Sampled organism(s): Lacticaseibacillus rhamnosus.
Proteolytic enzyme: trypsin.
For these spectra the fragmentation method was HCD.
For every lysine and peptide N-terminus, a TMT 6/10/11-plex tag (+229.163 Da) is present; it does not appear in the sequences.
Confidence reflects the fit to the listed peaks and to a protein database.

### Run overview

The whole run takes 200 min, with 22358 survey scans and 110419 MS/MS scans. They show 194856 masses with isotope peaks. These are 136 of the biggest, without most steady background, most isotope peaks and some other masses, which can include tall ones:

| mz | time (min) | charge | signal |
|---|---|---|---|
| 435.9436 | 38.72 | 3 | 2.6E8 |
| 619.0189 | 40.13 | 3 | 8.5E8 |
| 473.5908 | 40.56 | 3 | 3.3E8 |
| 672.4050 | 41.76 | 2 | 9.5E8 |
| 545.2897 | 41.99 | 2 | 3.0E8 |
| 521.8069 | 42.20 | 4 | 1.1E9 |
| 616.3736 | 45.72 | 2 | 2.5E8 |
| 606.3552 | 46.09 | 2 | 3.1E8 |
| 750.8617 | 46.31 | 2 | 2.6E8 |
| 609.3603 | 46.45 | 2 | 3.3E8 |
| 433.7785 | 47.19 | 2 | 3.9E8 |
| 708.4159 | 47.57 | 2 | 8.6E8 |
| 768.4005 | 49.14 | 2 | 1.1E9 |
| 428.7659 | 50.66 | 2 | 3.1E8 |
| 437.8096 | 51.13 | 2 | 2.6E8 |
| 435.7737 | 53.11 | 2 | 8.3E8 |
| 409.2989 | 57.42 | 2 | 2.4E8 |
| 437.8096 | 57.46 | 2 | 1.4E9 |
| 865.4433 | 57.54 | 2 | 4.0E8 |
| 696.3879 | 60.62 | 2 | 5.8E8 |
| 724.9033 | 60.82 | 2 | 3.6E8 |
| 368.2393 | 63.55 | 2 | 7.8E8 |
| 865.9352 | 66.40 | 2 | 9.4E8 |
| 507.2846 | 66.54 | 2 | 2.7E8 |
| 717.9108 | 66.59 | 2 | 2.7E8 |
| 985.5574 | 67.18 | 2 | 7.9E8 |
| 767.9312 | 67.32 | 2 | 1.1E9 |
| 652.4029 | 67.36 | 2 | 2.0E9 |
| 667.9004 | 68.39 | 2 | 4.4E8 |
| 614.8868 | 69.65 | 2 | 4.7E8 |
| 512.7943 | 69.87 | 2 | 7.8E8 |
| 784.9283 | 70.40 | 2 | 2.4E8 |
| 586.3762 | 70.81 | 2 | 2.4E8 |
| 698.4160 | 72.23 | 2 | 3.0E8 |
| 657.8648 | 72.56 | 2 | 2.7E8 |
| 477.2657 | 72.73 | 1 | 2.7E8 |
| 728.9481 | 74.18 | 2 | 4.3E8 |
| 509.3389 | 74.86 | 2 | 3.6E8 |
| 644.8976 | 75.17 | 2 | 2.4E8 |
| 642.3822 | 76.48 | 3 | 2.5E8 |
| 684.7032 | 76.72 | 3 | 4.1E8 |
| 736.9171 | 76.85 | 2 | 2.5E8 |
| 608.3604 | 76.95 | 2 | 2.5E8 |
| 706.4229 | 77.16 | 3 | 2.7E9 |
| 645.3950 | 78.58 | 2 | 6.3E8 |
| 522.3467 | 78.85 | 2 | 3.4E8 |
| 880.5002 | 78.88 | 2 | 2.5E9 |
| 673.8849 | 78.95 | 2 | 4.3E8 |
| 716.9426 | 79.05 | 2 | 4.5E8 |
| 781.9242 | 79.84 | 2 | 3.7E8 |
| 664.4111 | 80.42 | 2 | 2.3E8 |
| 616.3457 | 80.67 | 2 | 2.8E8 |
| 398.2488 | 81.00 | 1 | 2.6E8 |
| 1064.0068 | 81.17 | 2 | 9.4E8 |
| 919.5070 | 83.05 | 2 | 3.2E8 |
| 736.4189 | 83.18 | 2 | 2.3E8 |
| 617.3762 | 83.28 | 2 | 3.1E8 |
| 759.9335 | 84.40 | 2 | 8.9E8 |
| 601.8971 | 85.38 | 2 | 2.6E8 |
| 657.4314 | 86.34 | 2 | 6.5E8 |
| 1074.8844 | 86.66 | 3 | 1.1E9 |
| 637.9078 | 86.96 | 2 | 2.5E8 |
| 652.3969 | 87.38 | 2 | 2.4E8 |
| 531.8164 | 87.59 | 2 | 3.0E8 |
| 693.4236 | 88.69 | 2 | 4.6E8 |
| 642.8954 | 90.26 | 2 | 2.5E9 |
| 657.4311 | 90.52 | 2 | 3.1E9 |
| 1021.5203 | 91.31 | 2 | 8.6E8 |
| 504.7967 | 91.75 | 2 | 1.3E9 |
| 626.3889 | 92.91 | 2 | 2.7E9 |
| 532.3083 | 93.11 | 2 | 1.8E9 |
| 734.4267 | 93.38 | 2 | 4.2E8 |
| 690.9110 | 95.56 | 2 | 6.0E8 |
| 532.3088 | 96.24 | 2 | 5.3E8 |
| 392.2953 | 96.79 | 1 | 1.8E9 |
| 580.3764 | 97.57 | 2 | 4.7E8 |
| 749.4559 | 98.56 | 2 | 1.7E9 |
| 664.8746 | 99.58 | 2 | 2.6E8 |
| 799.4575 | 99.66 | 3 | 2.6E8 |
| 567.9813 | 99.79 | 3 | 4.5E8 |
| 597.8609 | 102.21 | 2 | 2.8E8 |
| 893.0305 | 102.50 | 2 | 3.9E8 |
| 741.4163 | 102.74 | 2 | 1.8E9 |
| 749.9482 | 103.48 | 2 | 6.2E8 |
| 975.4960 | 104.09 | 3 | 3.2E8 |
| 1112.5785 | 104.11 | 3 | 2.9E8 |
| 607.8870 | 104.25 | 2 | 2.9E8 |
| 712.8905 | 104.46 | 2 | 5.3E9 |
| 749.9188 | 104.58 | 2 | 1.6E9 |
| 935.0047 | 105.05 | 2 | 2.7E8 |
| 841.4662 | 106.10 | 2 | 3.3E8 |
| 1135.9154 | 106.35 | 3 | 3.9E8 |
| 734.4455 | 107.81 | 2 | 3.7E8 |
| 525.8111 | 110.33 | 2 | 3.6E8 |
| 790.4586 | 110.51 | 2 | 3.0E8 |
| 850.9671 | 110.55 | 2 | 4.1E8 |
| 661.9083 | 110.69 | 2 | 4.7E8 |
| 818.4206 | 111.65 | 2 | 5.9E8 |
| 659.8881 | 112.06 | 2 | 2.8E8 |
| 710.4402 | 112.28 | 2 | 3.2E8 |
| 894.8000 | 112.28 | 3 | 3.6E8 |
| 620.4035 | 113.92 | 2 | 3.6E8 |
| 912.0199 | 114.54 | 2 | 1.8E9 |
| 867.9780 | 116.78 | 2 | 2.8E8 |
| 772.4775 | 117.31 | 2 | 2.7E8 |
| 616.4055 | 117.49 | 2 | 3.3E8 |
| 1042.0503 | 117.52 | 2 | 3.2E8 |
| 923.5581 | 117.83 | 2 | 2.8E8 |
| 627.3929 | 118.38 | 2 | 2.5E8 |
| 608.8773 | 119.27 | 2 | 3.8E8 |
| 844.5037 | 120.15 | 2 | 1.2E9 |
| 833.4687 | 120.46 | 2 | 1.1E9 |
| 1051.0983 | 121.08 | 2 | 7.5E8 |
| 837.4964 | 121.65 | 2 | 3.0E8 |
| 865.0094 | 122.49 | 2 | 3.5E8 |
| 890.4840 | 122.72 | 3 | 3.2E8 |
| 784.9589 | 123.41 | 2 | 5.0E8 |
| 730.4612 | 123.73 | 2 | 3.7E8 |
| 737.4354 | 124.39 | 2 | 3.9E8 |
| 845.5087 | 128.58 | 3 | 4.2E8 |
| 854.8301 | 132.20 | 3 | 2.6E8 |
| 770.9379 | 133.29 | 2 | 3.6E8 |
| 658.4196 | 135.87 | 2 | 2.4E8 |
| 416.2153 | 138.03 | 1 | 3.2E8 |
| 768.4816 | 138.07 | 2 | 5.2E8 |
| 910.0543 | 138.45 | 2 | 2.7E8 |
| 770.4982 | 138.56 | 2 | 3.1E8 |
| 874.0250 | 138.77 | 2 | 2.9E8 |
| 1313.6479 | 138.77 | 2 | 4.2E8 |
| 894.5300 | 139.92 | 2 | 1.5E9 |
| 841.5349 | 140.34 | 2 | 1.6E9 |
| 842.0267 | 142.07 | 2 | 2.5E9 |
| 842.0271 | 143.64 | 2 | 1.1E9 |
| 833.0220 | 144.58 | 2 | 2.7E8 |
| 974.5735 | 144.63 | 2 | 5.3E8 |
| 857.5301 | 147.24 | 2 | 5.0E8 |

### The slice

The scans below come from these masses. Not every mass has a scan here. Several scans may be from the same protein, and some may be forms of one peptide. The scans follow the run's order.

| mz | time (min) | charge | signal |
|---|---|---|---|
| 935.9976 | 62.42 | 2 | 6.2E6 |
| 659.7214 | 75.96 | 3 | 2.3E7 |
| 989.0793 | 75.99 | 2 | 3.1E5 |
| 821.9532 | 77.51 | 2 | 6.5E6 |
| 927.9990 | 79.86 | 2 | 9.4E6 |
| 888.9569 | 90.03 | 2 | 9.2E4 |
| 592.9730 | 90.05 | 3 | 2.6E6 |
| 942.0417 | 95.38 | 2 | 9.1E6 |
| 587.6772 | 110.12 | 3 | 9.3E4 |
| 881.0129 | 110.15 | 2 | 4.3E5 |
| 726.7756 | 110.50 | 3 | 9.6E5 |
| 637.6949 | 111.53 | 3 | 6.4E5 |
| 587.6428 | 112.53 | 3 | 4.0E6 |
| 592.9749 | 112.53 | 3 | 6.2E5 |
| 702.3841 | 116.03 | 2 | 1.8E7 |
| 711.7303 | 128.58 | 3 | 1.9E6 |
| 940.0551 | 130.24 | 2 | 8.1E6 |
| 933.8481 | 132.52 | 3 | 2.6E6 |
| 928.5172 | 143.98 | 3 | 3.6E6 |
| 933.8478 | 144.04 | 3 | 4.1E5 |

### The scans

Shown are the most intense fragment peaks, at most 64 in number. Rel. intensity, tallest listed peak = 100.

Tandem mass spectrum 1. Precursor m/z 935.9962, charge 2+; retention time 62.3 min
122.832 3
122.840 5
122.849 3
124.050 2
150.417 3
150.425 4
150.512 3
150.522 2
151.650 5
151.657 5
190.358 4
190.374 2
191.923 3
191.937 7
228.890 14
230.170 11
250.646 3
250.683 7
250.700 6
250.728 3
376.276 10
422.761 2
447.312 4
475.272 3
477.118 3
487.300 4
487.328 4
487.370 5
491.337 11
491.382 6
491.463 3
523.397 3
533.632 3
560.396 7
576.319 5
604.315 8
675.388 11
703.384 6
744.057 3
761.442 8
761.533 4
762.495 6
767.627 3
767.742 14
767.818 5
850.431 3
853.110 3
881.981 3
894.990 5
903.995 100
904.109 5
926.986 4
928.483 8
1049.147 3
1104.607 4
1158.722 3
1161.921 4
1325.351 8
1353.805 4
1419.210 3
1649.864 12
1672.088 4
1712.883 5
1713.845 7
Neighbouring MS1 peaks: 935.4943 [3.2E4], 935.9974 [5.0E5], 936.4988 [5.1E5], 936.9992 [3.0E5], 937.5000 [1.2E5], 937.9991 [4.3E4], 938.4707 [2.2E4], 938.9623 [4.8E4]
Suggested sequence: STGEVM[+15.9949]GSDTTLAK - 0.90
Ion assignments: 376.28 is y1 +K; 447.31 is y2 +A; 560.40 is y3 +L; 762.50 is y5 +TT; 475.27 is b3 +STG; 604.32 is b4 +E; 703.38 is b5 +V; 1104.61 is y9-CH4SO; 576.32 is a4; 675.39 is a5; 904.00 is parent-CH4SO++; 926.99 is parent-H2O++; 230.17 is cleaved tag

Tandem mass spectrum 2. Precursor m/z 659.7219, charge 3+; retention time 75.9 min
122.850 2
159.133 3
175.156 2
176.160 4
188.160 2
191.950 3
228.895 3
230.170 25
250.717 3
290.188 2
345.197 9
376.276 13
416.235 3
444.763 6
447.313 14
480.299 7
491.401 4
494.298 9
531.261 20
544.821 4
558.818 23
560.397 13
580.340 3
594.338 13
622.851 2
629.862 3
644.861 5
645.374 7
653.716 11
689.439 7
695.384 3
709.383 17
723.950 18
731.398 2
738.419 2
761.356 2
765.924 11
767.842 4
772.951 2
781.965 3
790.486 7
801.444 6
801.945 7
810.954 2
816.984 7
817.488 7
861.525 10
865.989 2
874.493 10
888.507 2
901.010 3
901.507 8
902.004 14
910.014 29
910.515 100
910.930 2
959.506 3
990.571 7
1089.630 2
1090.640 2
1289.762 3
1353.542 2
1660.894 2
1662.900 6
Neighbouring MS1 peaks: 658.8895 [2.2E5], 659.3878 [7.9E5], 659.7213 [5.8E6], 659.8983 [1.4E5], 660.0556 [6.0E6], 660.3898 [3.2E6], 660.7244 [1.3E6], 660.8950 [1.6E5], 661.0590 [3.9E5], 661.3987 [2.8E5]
Suggested sequence: DADKVEATELAK - 0.99
Ion assignments: 376.28 is y1 +K; 447.31 is y2 +A; 560.40 is y3 +L; 689.44 is y4 +E; 790.49 is y5 +T; 861.53 is y6 +A; 990.57 is y7 +E; 1089.63 is y8 +V; 723.95 is y9++ +K; 816.98 is y11++ +AD; 345.20 is b1 +D; 416.24 is b2 +A; 531.26 is b3 +D; 444.76 is b4++ +K; 494.30 is b5++ +V; 558.82 is b6++ +E; 594.34 is b7++ +A; 644.86 is b8++ +T; 709.38 is b9++ +E; 765.92 is b10++ +L; 801.44 is b11++ +A; 772.95 is y10-NH3++; 653.72 is parent-H2O+++; 230.17 is cleaved tag; 801.95 is b11++ M+1; 817.49 is y11++ M+1; 1090.64 is y8 M+1

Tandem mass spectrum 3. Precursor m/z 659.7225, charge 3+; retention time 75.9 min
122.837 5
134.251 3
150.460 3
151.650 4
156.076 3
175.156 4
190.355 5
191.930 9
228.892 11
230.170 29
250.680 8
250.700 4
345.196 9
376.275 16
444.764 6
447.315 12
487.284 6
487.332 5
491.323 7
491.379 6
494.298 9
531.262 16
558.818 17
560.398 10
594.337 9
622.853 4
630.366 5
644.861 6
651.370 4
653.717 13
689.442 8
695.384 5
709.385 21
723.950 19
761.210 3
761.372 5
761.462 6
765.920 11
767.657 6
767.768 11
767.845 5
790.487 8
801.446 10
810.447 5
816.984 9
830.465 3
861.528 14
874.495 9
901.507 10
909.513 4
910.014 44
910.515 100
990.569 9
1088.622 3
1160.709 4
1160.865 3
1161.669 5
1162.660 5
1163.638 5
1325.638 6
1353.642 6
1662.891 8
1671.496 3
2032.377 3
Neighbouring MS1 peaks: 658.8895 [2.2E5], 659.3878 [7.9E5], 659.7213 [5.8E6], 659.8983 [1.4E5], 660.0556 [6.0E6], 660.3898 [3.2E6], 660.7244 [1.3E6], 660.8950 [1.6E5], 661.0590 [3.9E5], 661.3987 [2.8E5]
The same precursor as scan 2 and at about the same time. The peaks in common include scan 2's y2, y3, y4, y5, y6, y7, y9++ and y11++.
Suggested sequence: DADKVEATELAK - 0.99
Ion assignments: 376.28 is y1 +K; 447.32 is y2 +A; 560.40 is y3 +L; 689.44 is y4 +E; 790.49 is y5 +T; 861.53 is y6 +A; 990.57 is y7 +E; 723.95 is y9++ +KV; 816.98 is y11++ +AD; 345.20 is b1 +D; 531.26 is b3 +AD; 444.76 is b4++ +K; 494.30 is b5++ +V; 558.82 is b6++ +E; 594.34 is b7++ +A; 644.86 is b8++ +T; 709.39 is b9++ +E; 765.92 is b10++ +L; 801.45 is b11++ +A; 653.72 is parent-H2O+++; 230.17 is cleaved tag

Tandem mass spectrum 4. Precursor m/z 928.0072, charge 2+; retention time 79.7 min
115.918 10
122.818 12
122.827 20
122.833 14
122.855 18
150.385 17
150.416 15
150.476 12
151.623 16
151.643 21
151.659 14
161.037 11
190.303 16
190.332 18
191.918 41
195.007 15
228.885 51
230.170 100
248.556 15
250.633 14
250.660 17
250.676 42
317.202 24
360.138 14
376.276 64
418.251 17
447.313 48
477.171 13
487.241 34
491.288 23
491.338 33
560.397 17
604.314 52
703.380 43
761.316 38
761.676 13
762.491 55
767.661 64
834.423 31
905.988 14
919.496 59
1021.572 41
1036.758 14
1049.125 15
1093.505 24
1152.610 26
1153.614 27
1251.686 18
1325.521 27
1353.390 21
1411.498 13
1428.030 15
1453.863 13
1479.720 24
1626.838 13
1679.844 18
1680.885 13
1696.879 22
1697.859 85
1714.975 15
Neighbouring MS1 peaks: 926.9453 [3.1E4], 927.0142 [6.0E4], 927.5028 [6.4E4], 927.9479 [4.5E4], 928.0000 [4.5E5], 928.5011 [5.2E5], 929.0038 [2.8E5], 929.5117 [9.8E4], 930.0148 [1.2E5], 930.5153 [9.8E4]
Against scan 1, this peptide measures about 15.98 Da lighter. The peaks in common include that scan's b4, b5, y1, y2, y3 and y5.
Suggested sequence: STGEVMGSDTTLAK - 0.90
Ion assignments: 376.28 is y1 +K; 447.31 is y2 +A; 560.40 is y3 +L; 762.49 is y5 +TT; 1021.57 is y8 +GSD; 1152.61 is y9 +M; 1251.69 is y10 +V; 317.20 is b1 +S; 418.25 is b2 +T; 604.31 is b4 +GE; 703.38 is b5 +V; 834.42 is b6 +M; 1093.51 is b9 +GSD; 1479.72 is b13; 230.17 is cleaved tag; 1153.61 is y9 M+1

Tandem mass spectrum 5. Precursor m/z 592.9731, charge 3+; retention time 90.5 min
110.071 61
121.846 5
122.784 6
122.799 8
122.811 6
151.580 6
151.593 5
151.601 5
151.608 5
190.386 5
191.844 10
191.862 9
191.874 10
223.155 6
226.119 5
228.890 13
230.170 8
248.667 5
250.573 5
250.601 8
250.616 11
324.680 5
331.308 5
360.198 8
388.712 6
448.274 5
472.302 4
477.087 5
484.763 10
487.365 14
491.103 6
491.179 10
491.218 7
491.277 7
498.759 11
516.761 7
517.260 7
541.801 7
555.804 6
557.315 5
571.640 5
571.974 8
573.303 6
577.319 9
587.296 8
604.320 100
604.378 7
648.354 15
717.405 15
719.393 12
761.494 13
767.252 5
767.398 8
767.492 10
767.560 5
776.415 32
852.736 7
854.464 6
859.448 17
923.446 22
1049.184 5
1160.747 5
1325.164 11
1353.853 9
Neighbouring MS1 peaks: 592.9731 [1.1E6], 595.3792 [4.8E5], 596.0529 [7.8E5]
Suggested sequence: AFEAAGM[+15.9949]HLPQFGR - 0.99
Ion assignments: 604.32 is y5; 717.41 is y6 +L; 854.46 is y7 +H; 448.27 is b2 +AF; 577.32 is b3 +E; 648.35 is b4 +A; 719.39 is b5 +A; 776.42 is b6 +G; 923.45 is b7 +M[+15.9949]; 587.30 is b9++ +HL; 859.45 is b7-CH4SO; 571.64 is parent-CH4SO+++; 226.12 is int. PQ; 110.07 is imm. H; 230.17 is cleaved tag; 571.97 is parent-CH4SO+++ M+1

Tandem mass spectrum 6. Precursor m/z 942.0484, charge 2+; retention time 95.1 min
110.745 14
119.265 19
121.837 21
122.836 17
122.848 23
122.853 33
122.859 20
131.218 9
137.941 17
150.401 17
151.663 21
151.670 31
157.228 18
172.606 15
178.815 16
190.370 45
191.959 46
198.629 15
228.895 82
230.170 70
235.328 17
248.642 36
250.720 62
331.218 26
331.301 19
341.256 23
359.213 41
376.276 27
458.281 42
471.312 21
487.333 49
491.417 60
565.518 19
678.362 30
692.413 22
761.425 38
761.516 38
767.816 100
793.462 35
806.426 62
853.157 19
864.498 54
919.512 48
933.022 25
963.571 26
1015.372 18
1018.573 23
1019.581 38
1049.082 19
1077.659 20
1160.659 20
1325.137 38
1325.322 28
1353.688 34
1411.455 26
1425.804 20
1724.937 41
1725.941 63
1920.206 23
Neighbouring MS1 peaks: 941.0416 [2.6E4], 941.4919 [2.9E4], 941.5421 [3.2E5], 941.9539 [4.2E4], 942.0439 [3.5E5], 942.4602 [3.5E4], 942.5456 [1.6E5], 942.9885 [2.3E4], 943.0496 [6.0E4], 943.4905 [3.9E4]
Suggested sequence: EVGYQLVATSGTAK isolated at M+1 - 0.90
Ion assignments: 376.28 is y1 +K; 692.41 is y5; 793.46 is y6 +T; 864.50 is y7 +A; 963.57 is y8 +V; 359.21 is b1 +E; 458.28 is b2 +V; 678.36 is b4 +GY; 806.43 is b5 +Q; 919.51 is b6 +L; 1018.57 is b7 +V; 331.22 is a1; 933.02 is parent-NH3++; 230.17 is cleaved tag; 1019.58 is b7 M+1

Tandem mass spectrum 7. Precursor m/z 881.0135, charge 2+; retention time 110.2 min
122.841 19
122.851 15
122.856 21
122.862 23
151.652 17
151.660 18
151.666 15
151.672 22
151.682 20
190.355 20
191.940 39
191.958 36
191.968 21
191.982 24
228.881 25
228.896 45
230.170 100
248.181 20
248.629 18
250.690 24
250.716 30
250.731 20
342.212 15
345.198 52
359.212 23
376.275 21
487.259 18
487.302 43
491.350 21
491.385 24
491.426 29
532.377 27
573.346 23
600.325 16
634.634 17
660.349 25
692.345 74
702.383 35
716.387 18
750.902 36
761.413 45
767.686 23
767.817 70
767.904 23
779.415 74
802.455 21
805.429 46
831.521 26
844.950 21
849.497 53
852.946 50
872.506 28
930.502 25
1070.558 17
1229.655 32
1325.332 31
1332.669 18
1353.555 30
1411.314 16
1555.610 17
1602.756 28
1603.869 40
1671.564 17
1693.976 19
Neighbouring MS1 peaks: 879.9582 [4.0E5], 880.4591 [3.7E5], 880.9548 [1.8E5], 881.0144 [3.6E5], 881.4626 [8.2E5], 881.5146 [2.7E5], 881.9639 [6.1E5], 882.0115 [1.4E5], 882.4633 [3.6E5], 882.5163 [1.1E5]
Suggested sequence: ETILEDIADRK - 0.90
Ion assignments: 376.28 is y1 +K; 532.38 is y2 +R; 831.52 is y5 +IAD; 359.21 is b1 +E; 573.35 is b3 +TI; 930.50 is b6 +LED; 1229.66 is b9 +IAD; 872.51 is parent-NH3++; 230.17 is cleaved tag

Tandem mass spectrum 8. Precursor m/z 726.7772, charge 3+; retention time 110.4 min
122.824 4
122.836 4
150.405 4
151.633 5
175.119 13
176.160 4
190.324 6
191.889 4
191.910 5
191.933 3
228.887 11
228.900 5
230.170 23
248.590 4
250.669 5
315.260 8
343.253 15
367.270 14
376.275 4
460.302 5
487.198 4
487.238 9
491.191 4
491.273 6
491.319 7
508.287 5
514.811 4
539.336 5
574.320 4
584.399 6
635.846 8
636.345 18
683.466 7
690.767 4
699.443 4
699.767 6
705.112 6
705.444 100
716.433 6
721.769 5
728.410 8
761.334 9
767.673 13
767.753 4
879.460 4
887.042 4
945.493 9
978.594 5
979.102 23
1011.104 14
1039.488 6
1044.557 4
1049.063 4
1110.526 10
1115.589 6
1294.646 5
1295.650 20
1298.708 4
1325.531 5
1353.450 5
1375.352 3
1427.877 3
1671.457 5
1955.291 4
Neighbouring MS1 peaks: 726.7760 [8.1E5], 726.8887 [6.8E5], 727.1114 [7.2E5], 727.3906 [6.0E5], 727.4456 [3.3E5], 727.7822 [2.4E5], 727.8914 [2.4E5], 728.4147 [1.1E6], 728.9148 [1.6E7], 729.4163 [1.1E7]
Suggested sequence: IQLVINTM[+15.9949]TADKK - 0.80; another sequence or form - 0.20
Ion assignments: 376.28 is y1 +K; 367.27 is y2++ +K; 460.30 is y4++ +AD; 343.25 is b1 +I; 584.40 is b3 +QL; 683.47 is b4 +V; 315.26 is a1; 705.44 is parent-CH4SO+++; 230.17 is cleaved tag

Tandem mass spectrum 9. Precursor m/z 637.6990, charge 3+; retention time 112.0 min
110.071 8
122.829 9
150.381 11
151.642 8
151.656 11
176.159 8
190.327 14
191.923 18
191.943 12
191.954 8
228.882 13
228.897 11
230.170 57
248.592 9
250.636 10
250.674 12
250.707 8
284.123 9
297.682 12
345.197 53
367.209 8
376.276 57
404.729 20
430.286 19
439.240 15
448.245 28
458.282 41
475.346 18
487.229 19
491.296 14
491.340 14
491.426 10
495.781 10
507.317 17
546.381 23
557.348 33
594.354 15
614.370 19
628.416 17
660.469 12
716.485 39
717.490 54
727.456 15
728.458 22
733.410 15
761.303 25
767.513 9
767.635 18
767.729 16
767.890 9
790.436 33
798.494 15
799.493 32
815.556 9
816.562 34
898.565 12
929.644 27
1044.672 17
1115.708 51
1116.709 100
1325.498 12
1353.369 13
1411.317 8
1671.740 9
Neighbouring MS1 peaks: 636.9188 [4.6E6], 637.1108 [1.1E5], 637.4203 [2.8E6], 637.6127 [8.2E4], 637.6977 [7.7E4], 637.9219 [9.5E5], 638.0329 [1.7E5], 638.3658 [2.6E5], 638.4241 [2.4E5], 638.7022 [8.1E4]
Suggested sequence: LNHVDSLLGPEMK - 0.99
Ion assignments: 376.28 is y1 +K; 507.32 is y2 +M; 733.41 is y4 +PE; 367.21 is y4++; 790.44 is y5 +G; 594.35 is b3 +LNH; 297.68 is b3++; 404.73 is b5++ +VD; 448.25 is b6++ +S; 439.24 is b6-H2O++; 495.78 is b7-H2O++; 110.07 is imm. H; 230.17 is cleaved tag
Likely also present: DLVGLAVK/2 at m/z 636.92, with 458.28 is b2; 475.35 is y2; 546.38 is y3; 557.35 is b3; 614.37 is b4; 716.49 is y5; 727.46 is b5; 798.49 is b6; 815.56 is y6

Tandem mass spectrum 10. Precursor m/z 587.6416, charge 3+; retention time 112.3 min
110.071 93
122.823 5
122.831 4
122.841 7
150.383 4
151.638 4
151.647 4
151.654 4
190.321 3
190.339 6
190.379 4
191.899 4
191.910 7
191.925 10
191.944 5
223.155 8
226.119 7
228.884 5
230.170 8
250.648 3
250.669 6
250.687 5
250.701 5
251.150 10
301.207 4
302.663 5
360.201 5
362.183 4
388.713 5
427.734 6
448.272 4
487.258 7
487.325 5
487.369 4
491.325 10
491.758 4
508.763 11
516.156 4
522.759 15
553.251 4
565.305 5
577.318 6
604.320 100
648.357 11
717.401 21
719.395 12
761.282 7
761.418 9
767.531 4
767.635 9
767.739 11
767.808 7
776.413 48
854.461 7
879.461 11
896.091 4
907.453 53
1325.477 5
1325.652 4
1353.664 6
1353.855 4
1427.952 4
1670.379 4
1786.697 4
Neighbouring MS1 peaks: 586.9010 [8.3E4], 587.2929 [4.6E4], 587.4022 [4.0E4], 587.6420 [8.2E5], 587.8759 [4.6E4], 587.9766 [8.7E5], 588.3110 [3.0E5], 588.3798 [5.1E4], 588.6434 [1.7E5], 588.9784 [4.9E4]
Relative to scan 5, this peptide measures about 15.99 Da lighter. Recurring here: scan 5's b2, b3, b4, b5, b6, y5, y6 and y7. Moved by the same mass: scan 5's b7 to 907.45.
Suggested sequence: AFEAAGMHLPQFGR - 0.99
Ion assignments: 604.32 is y5; 302.66 is y5++; 717.40 is y6 +L; 854.46 is y7 +H; 427.73 is y7++; 301.21 is b1 +A; 448.27 is b2 +F; 577.32 is b3 +E; 648.36 is b4 +A; 719.40 is b5 +A; 776.41 is b6 +G; 907.45 is b7 +M; 522.76 is b8++ +H; 362.18 is y3-NH3; 879.46 is a7; 223.16 is int. HL-CO; 226.12 is int. PQ; 251.15 is int. HL; 110.07 is imm. H; 230.17 is cleaved tag

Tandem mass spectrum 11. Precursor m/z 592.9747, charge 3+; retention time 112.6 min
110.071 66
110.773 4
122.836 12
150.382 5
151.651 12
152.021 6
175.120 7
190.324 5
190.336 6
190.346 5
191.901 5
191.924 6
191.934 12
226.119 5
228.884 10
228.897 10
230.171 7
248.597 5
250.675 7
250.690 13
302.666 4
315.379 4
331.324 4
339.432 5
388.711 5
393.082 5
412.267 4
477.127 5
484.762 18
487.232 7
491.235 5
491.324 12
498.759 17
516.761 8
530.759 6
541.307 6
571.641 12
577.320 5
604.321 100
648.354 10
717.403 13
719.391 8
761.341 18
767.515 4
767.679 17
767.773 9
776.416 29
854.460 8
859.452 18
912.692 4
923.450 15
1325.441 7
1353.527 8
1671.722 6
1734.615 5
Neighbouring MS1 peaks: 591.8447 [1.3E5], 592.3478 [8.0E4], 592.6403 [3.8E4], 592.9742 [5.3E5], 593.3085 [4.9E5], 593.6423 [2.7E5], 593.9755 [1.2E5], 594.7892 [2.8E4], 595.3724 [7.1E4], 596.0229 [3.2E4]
Same precursor as scan 5, but 22 min later. Shared peaks include that scan's b3, b4, b5, b6, b7, y5, y6 and y7.
Suggested sequence: AFEAAGM[+15.9949]HLPQFGR - 0.99
Ion assignments: 175.12 is y1 +R; 604.32 is y5; 302.67 is y5++; 717.40 is y6 +L; 854.46 is y7 +H; 577.32 is b3 +AFE; 648.35 is b4 +A; 719.39 is b5 +A; 776.42 is b6 +G; 923.45 is b7 +M[+15.9949]; 530.76 is b8++ +H; 859.45 is b7-CH4SO; 571.64 is parent-CH4SO+++; 226.12 is int. PQ; 110.07 is imm. H; 230.17 is cleaved tag

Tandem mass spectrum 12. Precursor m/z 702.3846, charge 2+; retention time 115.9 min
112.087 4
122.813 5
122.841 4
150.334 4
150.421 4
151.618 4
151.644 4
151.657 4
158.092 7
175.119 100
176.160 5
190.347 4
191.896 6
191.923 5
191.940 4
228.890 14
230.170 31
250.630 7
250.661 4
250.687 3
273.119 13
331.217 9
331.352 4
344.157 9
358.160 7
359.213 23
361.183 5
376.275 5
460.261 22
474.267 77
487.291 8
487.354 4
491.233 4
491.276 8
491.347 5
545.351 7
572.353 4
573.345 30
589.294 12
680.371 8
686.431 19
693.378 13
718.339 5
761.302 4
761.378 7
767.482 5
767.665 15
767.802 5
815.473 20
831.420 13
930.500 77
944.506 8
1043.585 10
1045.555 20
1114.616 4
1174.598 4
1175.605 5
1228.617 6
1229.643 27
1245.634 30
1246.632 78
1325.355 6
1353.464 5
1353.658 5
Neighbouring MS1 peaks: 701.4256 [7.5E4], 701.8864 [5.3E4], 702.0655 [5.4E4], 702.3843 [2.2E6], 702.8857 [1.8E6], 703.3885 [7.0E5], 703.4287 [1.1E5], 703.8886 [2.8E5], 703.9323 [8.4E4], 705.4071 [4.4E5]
Compared with scan 7, this peptide measures about 357.26 Da lighter. Shared peaks include scan 7's b1, b3, b6 and b9. Moved by the same mass: scan 7's y2 to 175.12 (y1 here), y5 to 474.27 (y4 here).
Suggested sequence: ETILEDIADR - 0.99
Ion assignments: 175.12 is y1 +R; 361.18 is y3 +AD; 474.27 is y4 +I; 589.29 is y5 +D; 718.34 is y6 +E; 831.42 is y7 +L; 944.51 is y8 +I; 1045.56 is y9 +T; 359.21 is b1 +E; 460.26 is b2 +T; 573.35 is b3 +I; 686.43 is b4 +L; 815.47 is b5 +E; 930.50 is b6 +D; 1043.59 is b7 +I; 1114.62 is b8 +A; 1229.64 is b9 +D; 158.09 is y1-NH3; 273.12 is y2-NH3; 344.16 is y3-NH3; 331.22 is a1; 545.35 is a3; 693.38 is parent-H2O++; 358.16 is int. LED; 112.09 is imm. R-NH3; 230.17 is cleaved tag

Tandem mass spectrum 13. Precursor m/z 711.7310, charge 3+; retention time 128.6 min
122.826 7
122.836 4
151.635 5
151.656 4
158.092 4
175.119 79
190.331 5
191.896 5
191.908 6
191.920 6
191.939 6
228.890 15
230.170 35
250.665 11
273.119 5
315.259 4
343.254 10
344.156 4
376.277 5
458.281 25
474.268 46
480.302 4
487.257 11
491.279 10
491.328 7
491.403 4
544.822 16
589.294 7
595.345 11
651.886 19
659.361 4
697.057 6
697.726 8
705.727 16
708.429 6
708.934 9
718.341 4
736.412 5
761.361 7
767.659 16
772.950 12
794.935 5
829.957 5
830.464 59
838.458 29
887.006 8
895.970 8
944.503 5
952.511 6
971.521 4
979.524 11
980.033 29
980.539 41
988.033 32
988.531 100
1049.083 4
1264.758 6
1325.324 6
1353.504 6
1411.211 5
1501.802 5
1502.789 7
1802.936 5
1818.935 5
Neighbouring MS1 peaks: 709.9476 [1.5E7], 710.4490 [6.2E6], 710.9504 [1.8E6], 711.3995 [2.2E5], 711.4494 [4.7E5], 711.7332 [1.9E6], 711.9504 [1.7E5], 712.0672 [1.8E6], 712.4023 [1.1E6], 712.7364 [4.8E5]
Relative to scan 12, the neutral mass is about 729.42 Da heavier. Shared peaks include scan 12's y1, y4, y5, y6 and y8.
Suggested sequence: LDSGKETILEDIADR - 0.99
Ion assignments: 175.12 is y1 +R; 474.27 is y4 +IAD; 589.29 is y5 +D; 718.34 is y6 +E; 944.50 is y8 +IL; 794.94 is y12++; 838.46 is y13++ +S; 895.97 is y14++ +D; 343.25 is b1 +L; 458.28 is b2 +D; 480.30 is b5++ +SGK; 544.82 is b6++ +E; 595.35 is b7++ +T; 651.89 is b8++ +I; 708.43 is b9++ +L; 772.95 is b10++ +E; 830.46 is b11++ +D; 887.01 is b12++ +I; 980.03 is b14++ +AD; 158.09 is y1-NH3; 273.12 is y2-NH3; 344.16 is y3-NH3; 971.52 is b14-NH3++; 315.26 is a1; 705.73 is parent-H2O+++; 230.17 is cleaved tag; 708.93 is b9++ M+1; 980.54 is b14++ M+1

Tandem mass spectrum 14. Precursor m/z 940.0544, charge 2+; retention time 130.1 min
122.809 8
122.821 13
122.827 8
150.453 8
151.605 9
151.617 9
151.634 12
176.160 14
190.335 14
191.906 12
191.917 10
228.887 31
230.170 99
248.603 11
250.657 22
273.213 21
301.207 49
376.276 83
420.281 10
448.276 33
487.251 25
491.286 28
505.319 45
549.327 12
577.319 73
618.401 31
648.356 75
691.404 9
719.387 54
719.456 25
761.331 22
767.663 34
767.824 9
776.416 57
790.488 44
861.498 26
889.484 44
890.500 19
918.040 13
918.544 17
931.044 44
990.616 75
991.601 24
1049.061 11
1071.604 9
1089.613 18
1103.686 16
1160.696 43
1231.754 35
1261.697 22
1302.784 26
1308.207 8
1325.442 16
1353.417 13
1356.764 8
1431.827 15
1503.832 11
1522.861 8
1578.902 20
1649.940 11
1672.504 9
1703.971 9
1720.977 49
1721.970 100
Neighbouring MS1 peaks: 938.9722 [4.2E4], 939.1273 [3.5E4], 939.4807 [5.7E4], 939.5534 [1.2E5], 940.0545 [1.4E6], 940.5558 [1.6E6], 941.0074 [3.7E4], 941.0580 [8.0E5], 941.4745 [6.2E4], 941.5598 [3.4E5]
Suggested sequence: AFEAAGITVATIEK - 0.99
Ion assignments: 376.28 is y1 +K; 505.32 is y2 +E; 618.40 is y3 +I; 719.46 is y4 +T; 790.49 is y5 +A; 990.62 is y7 +TV; 1103.69 is y8 +I; 1160.70 is y9 +G; 1231.75 is y10 +A; 1302.78 is y11 +A; 1431.83 is y12 +E; 1578.90 is y13 +F; 301.21 is b1 +A; 448.28 is b2 +F; 577.32 is b3 +E; 648.36 is b4 +A; 719.39 is b5 +A; 776.42 is b6 +G; 1089.61 is b9 +ITV; 1261.70 is b11 +AT; 1503.83 is b13 +IE; 1071.60 is b9-H2O; 1356.76 is b12-H2O; 273.21 is a1; 420.28 is a2; 549.33 is a3; 931.04 is parent-H2O++; 230.17 is cleaved tag

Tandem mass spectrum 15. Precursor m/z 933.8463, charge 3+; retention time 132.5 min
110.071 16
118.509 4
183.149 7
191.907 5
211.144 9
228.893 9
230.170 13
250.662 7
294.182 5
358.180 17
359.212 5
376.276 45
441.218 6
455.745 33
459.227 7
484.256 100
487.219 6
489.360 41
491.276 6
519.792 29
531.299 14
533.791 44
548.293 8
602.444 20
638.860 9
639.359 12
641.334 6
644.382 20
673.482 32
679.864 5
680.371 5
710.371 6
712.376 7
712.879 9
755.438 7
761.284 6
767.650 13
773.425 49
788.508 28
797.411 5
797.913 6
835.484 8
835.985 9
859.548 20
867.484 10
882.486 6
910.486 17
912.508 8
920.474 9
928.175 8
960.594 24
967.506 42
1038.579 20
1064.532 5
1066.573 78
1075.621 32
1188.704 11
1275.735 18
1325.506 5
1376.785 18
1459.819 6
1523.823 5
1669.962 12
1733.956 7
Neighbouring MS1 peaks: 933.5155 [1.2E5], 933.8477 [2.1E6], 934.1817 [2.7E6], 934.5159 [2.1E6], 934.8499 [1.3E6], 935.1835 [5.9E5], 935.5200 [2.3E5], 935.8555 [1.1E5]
Suggested sequence: ETAIEHGVPLM[+15.9949]TSLDTADAILK - 0.99
Ion assignments: 376.28 is y1 +K; 489.36 is y2 +L; 602.44 is y3 +I; 673.48 is y4 +A; 788.51 is y5 +D; 859.55 is y6 +A; 960.59 is y7 +T; 1075.62 is y8 +D; 1188.70 is y9 +L; 1275.74 is y10 +S; 1376.79 is y11 +T; 1523.82 is y12 +M[+15.9949]; 1733.96 is y14 +PL; 867.48 is y14++; 359.21 is b1 +E; 531.30 is b3 +TA; 644.38 is b4 +I; 773.43 is b5 +E; 910.49 is b6 +H; 455.75 is b6++; 967.51 is b7 +G; 484.26 is b7++; 1066.57 is b8 +V; 533.79 is b8++; 638.86 is b10++ +PL; 712.38 is b11++ +M[+15.9949]; 920.47 is b15++; 1459.82 is y12-CH4SO; 1669.96 is y14-CH4SO; 835.48 is y14-CH4SO++; 797.41 is b13-H2O++; 882.49 is a6; 1038.58 is a8; 912.51 is parent-CH4SO+++; 928.18 is parent-NH3+++; 183.15 is int. PL-CO; 211.14 is int. PL; 358.18 is int. PLM[+15.9949]; 459.23 is int. PLM[+15.9949]T; 110.07 is imm. H; 230.17 is cleaved tag; 639.36 is b10++ M+1; 712.88 is b11++ M+1; 797.91 is b13-H2O++ M+1; 835.99 is y14-CH4SO++ M+1

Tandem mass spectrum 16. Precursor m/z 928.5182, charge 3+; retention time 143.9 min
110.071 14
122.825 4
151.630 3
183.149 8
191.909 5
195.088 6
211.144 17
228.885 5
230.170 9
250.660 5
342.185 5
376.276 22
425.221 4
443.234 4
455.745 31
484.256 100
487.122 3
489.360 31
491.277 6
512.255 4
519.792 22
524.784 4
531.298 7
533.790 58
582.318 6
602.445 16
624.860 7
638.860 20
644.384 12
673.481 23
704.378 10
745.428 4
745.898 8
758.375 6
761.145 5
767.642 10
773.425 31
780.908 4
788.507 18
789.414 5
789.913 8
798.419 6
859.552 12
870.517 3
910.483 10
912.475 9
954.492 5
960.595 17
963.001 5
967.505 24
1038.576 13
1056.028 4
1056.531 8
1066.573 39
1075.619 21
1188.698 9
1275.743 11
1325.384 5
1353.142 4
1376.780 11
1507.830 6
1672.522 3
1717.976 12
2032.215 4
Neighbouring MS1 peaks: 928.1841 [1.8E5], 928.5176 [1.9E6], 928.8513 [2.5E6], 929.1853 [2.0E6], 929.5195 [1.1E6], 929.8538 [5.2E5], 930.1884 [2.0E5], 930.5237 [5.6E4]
Against scan 15, the neutral mass is about 15.98 Da lighter. Recurring here: that scan's y4, y5, y6, y7, y8, y9, y10 and y11. Moved by the same mass, divided by the ion's charge: that scan's b11++ to 704.38, b15++ to 912.48, y12 to 1507.83, y14 to 1717.98.
Suggested sequence: ETAIEHGVPLMTSLDTADAILK - 0.99
Ion assignments: 376.28 is y1 +K; 489.36 is y2 +L; 602.45 is y3 +I; 673.48 is y4 +A; 788.51 is y5 +D; 859.55 is y6 +A; 960.60 is y7 +T; 1075.62 is y8 +D; 1188.70 is y9 +L; 1275.74 is y10 +S; 1376.78 is y11 +T; 1507.83 is y12 +M; 1717.98 is y14 +PL; 531.30 is b3 +ETA; 644.38 is b4 +I; 773.43 is b5 +E; 910.48 is b6 +H; 455.75 is b6++; 967.51 is b7 +G; 484.26 is b7++; 1066.57 is b8 +V; 533.79 is b8++; 582.32 is b9++ +P; 638.86 is b10++ +L; 704.38 is b11++ +M; 798.42 is b13++ +TS; 912.48 is b15++ +LD; 963.00 is b16++ +T; 1056.03 is b18++ +AD; 524.78 is b8-H2O++; 745.90 is b12-H2O++; 789.41 is b13-H2O++; 745.43 is a5; 1038.58 is a8; 183.15 is int. PL-CO; 195.09 is int. HG; 211.14 is int. PL; 342.19 is int. PLM; 443.23 is int. PLMT; 110.07 is imm. H; 230.17 is cleaved tag; 789.91 is b13-H2O++ M+1; 1056.53 is b18++ M+1

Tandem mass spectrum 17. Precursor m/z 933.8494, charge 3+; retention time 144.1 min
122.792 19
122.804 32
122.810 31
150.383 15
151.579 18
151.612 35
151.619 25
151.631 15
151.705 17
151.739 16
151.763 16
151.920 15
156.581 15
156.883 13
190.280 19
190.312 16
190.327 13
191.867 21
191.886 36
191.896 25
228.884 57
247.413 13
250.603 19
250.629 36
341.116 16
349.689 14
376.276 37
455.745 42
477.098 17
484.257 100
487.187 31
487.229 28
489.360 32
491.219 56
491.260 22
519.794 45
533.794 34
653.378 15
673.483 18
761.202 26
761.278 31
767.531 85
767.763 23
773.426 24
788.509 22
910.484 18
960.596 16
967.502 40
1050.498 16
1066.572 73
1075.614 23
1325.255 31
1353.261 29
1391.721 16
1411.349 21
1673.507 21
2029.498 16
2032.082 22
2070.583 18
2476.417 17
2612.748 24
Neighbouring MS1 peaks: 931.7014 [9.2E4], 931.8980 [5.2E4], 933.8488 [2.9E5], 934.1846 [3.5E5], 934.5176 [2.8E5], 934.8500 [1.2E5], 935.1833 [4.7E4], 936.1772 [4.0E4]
The same precursor as scan 15, but 12 min later. Shared peaks include that scan's b8, b8++, y1, y2, y4, y5, y7 and y8.
Suggested sequence: ETAIEHGVPLM[+15.9949]TSLDTADAILK - 0.90
Ion assignments: 376.28 is y1 +K; 489.36 is y2 +L; 673.48 is y4 +AI; 788.51 is y5 +D; 960.60 is y7 +TA; 1075.61 is y8 +D; 773.43 is b5; 910.48 is b6 +H; 455.75 is b6++; 967.50 is b7 +G; 484.26 is b7++; 1066.57 is b8 +V; 533.79 is b8++

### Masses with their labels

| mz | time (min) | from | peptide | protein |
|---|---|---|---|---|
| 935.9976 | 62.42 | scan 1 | STGEVM[+15.9949]GSDTTLAK | carB |
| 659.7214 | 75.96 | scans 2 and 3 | DADKVEATELAK | carB |
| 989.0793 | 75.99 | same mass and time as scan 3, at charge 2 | DADKVEATELAK | carB |
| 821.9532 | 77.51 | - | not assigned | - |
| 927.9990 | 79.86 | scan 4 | STGEVMGSDTTLAK | carB |
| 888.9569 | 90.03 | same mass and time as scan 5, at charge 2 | AFEAAGM[+15.9949]HLPQFGR | carB |
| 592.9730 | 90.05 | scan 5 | AFEAAGM[+15.9949]HLPQFGR | carB |
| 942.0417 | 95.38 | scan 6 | EVGYQLVATSGTAK isolated at M+1 | carB |
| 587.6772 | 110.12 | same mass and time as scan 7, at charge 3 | ETILEDIADRK | carB |
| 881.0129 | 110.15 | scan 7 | ETILEDIADRK | carB |
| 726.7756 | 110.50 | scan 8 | IQLVINTM[+15.9949]TADKK (uncertain) | carB, if the peptide is right |
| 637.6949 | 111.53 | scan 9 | LNHVDSLLGPEMK | carB |
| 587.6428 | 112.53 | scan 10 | AFEAAGMHLPQFGR | carB |
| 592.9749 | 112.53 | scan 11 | AFEAAGM[+15.9949]HLPQFGR | carB |
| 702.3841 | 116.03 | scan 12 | ETILEDIADR | carB |
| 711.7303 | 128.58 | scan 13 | LDSGKETILEDIADR | carB |
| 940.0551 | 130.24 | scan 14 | AFEAAGITVATIEK | carB |
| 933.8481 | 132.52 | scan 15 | ETAIEHGVPLM[+15.9949]TSLDTADAILK | carB |
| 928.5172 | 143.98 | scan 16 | ETAIEHGVPLMTSLDTADAILK | carB |
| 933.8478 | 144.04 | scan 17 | ETAIEHGVPLM[+15.9949]TSLDTADAILK | carB |

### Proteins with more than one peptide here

- Scans 1, 2, 3, 4, 5, 6, 7, 9, 10, 11, 12, 13, 14, 15, 16 and 17: 10 peptides of Carbamoyl phosphate synthase large chain (carB, A0AAP8J183). These scans cover residues 893-919, 924-937, 944-955, 959-1002 and 1025-1046 of its 1060 residues. Scan 8 may belong here too.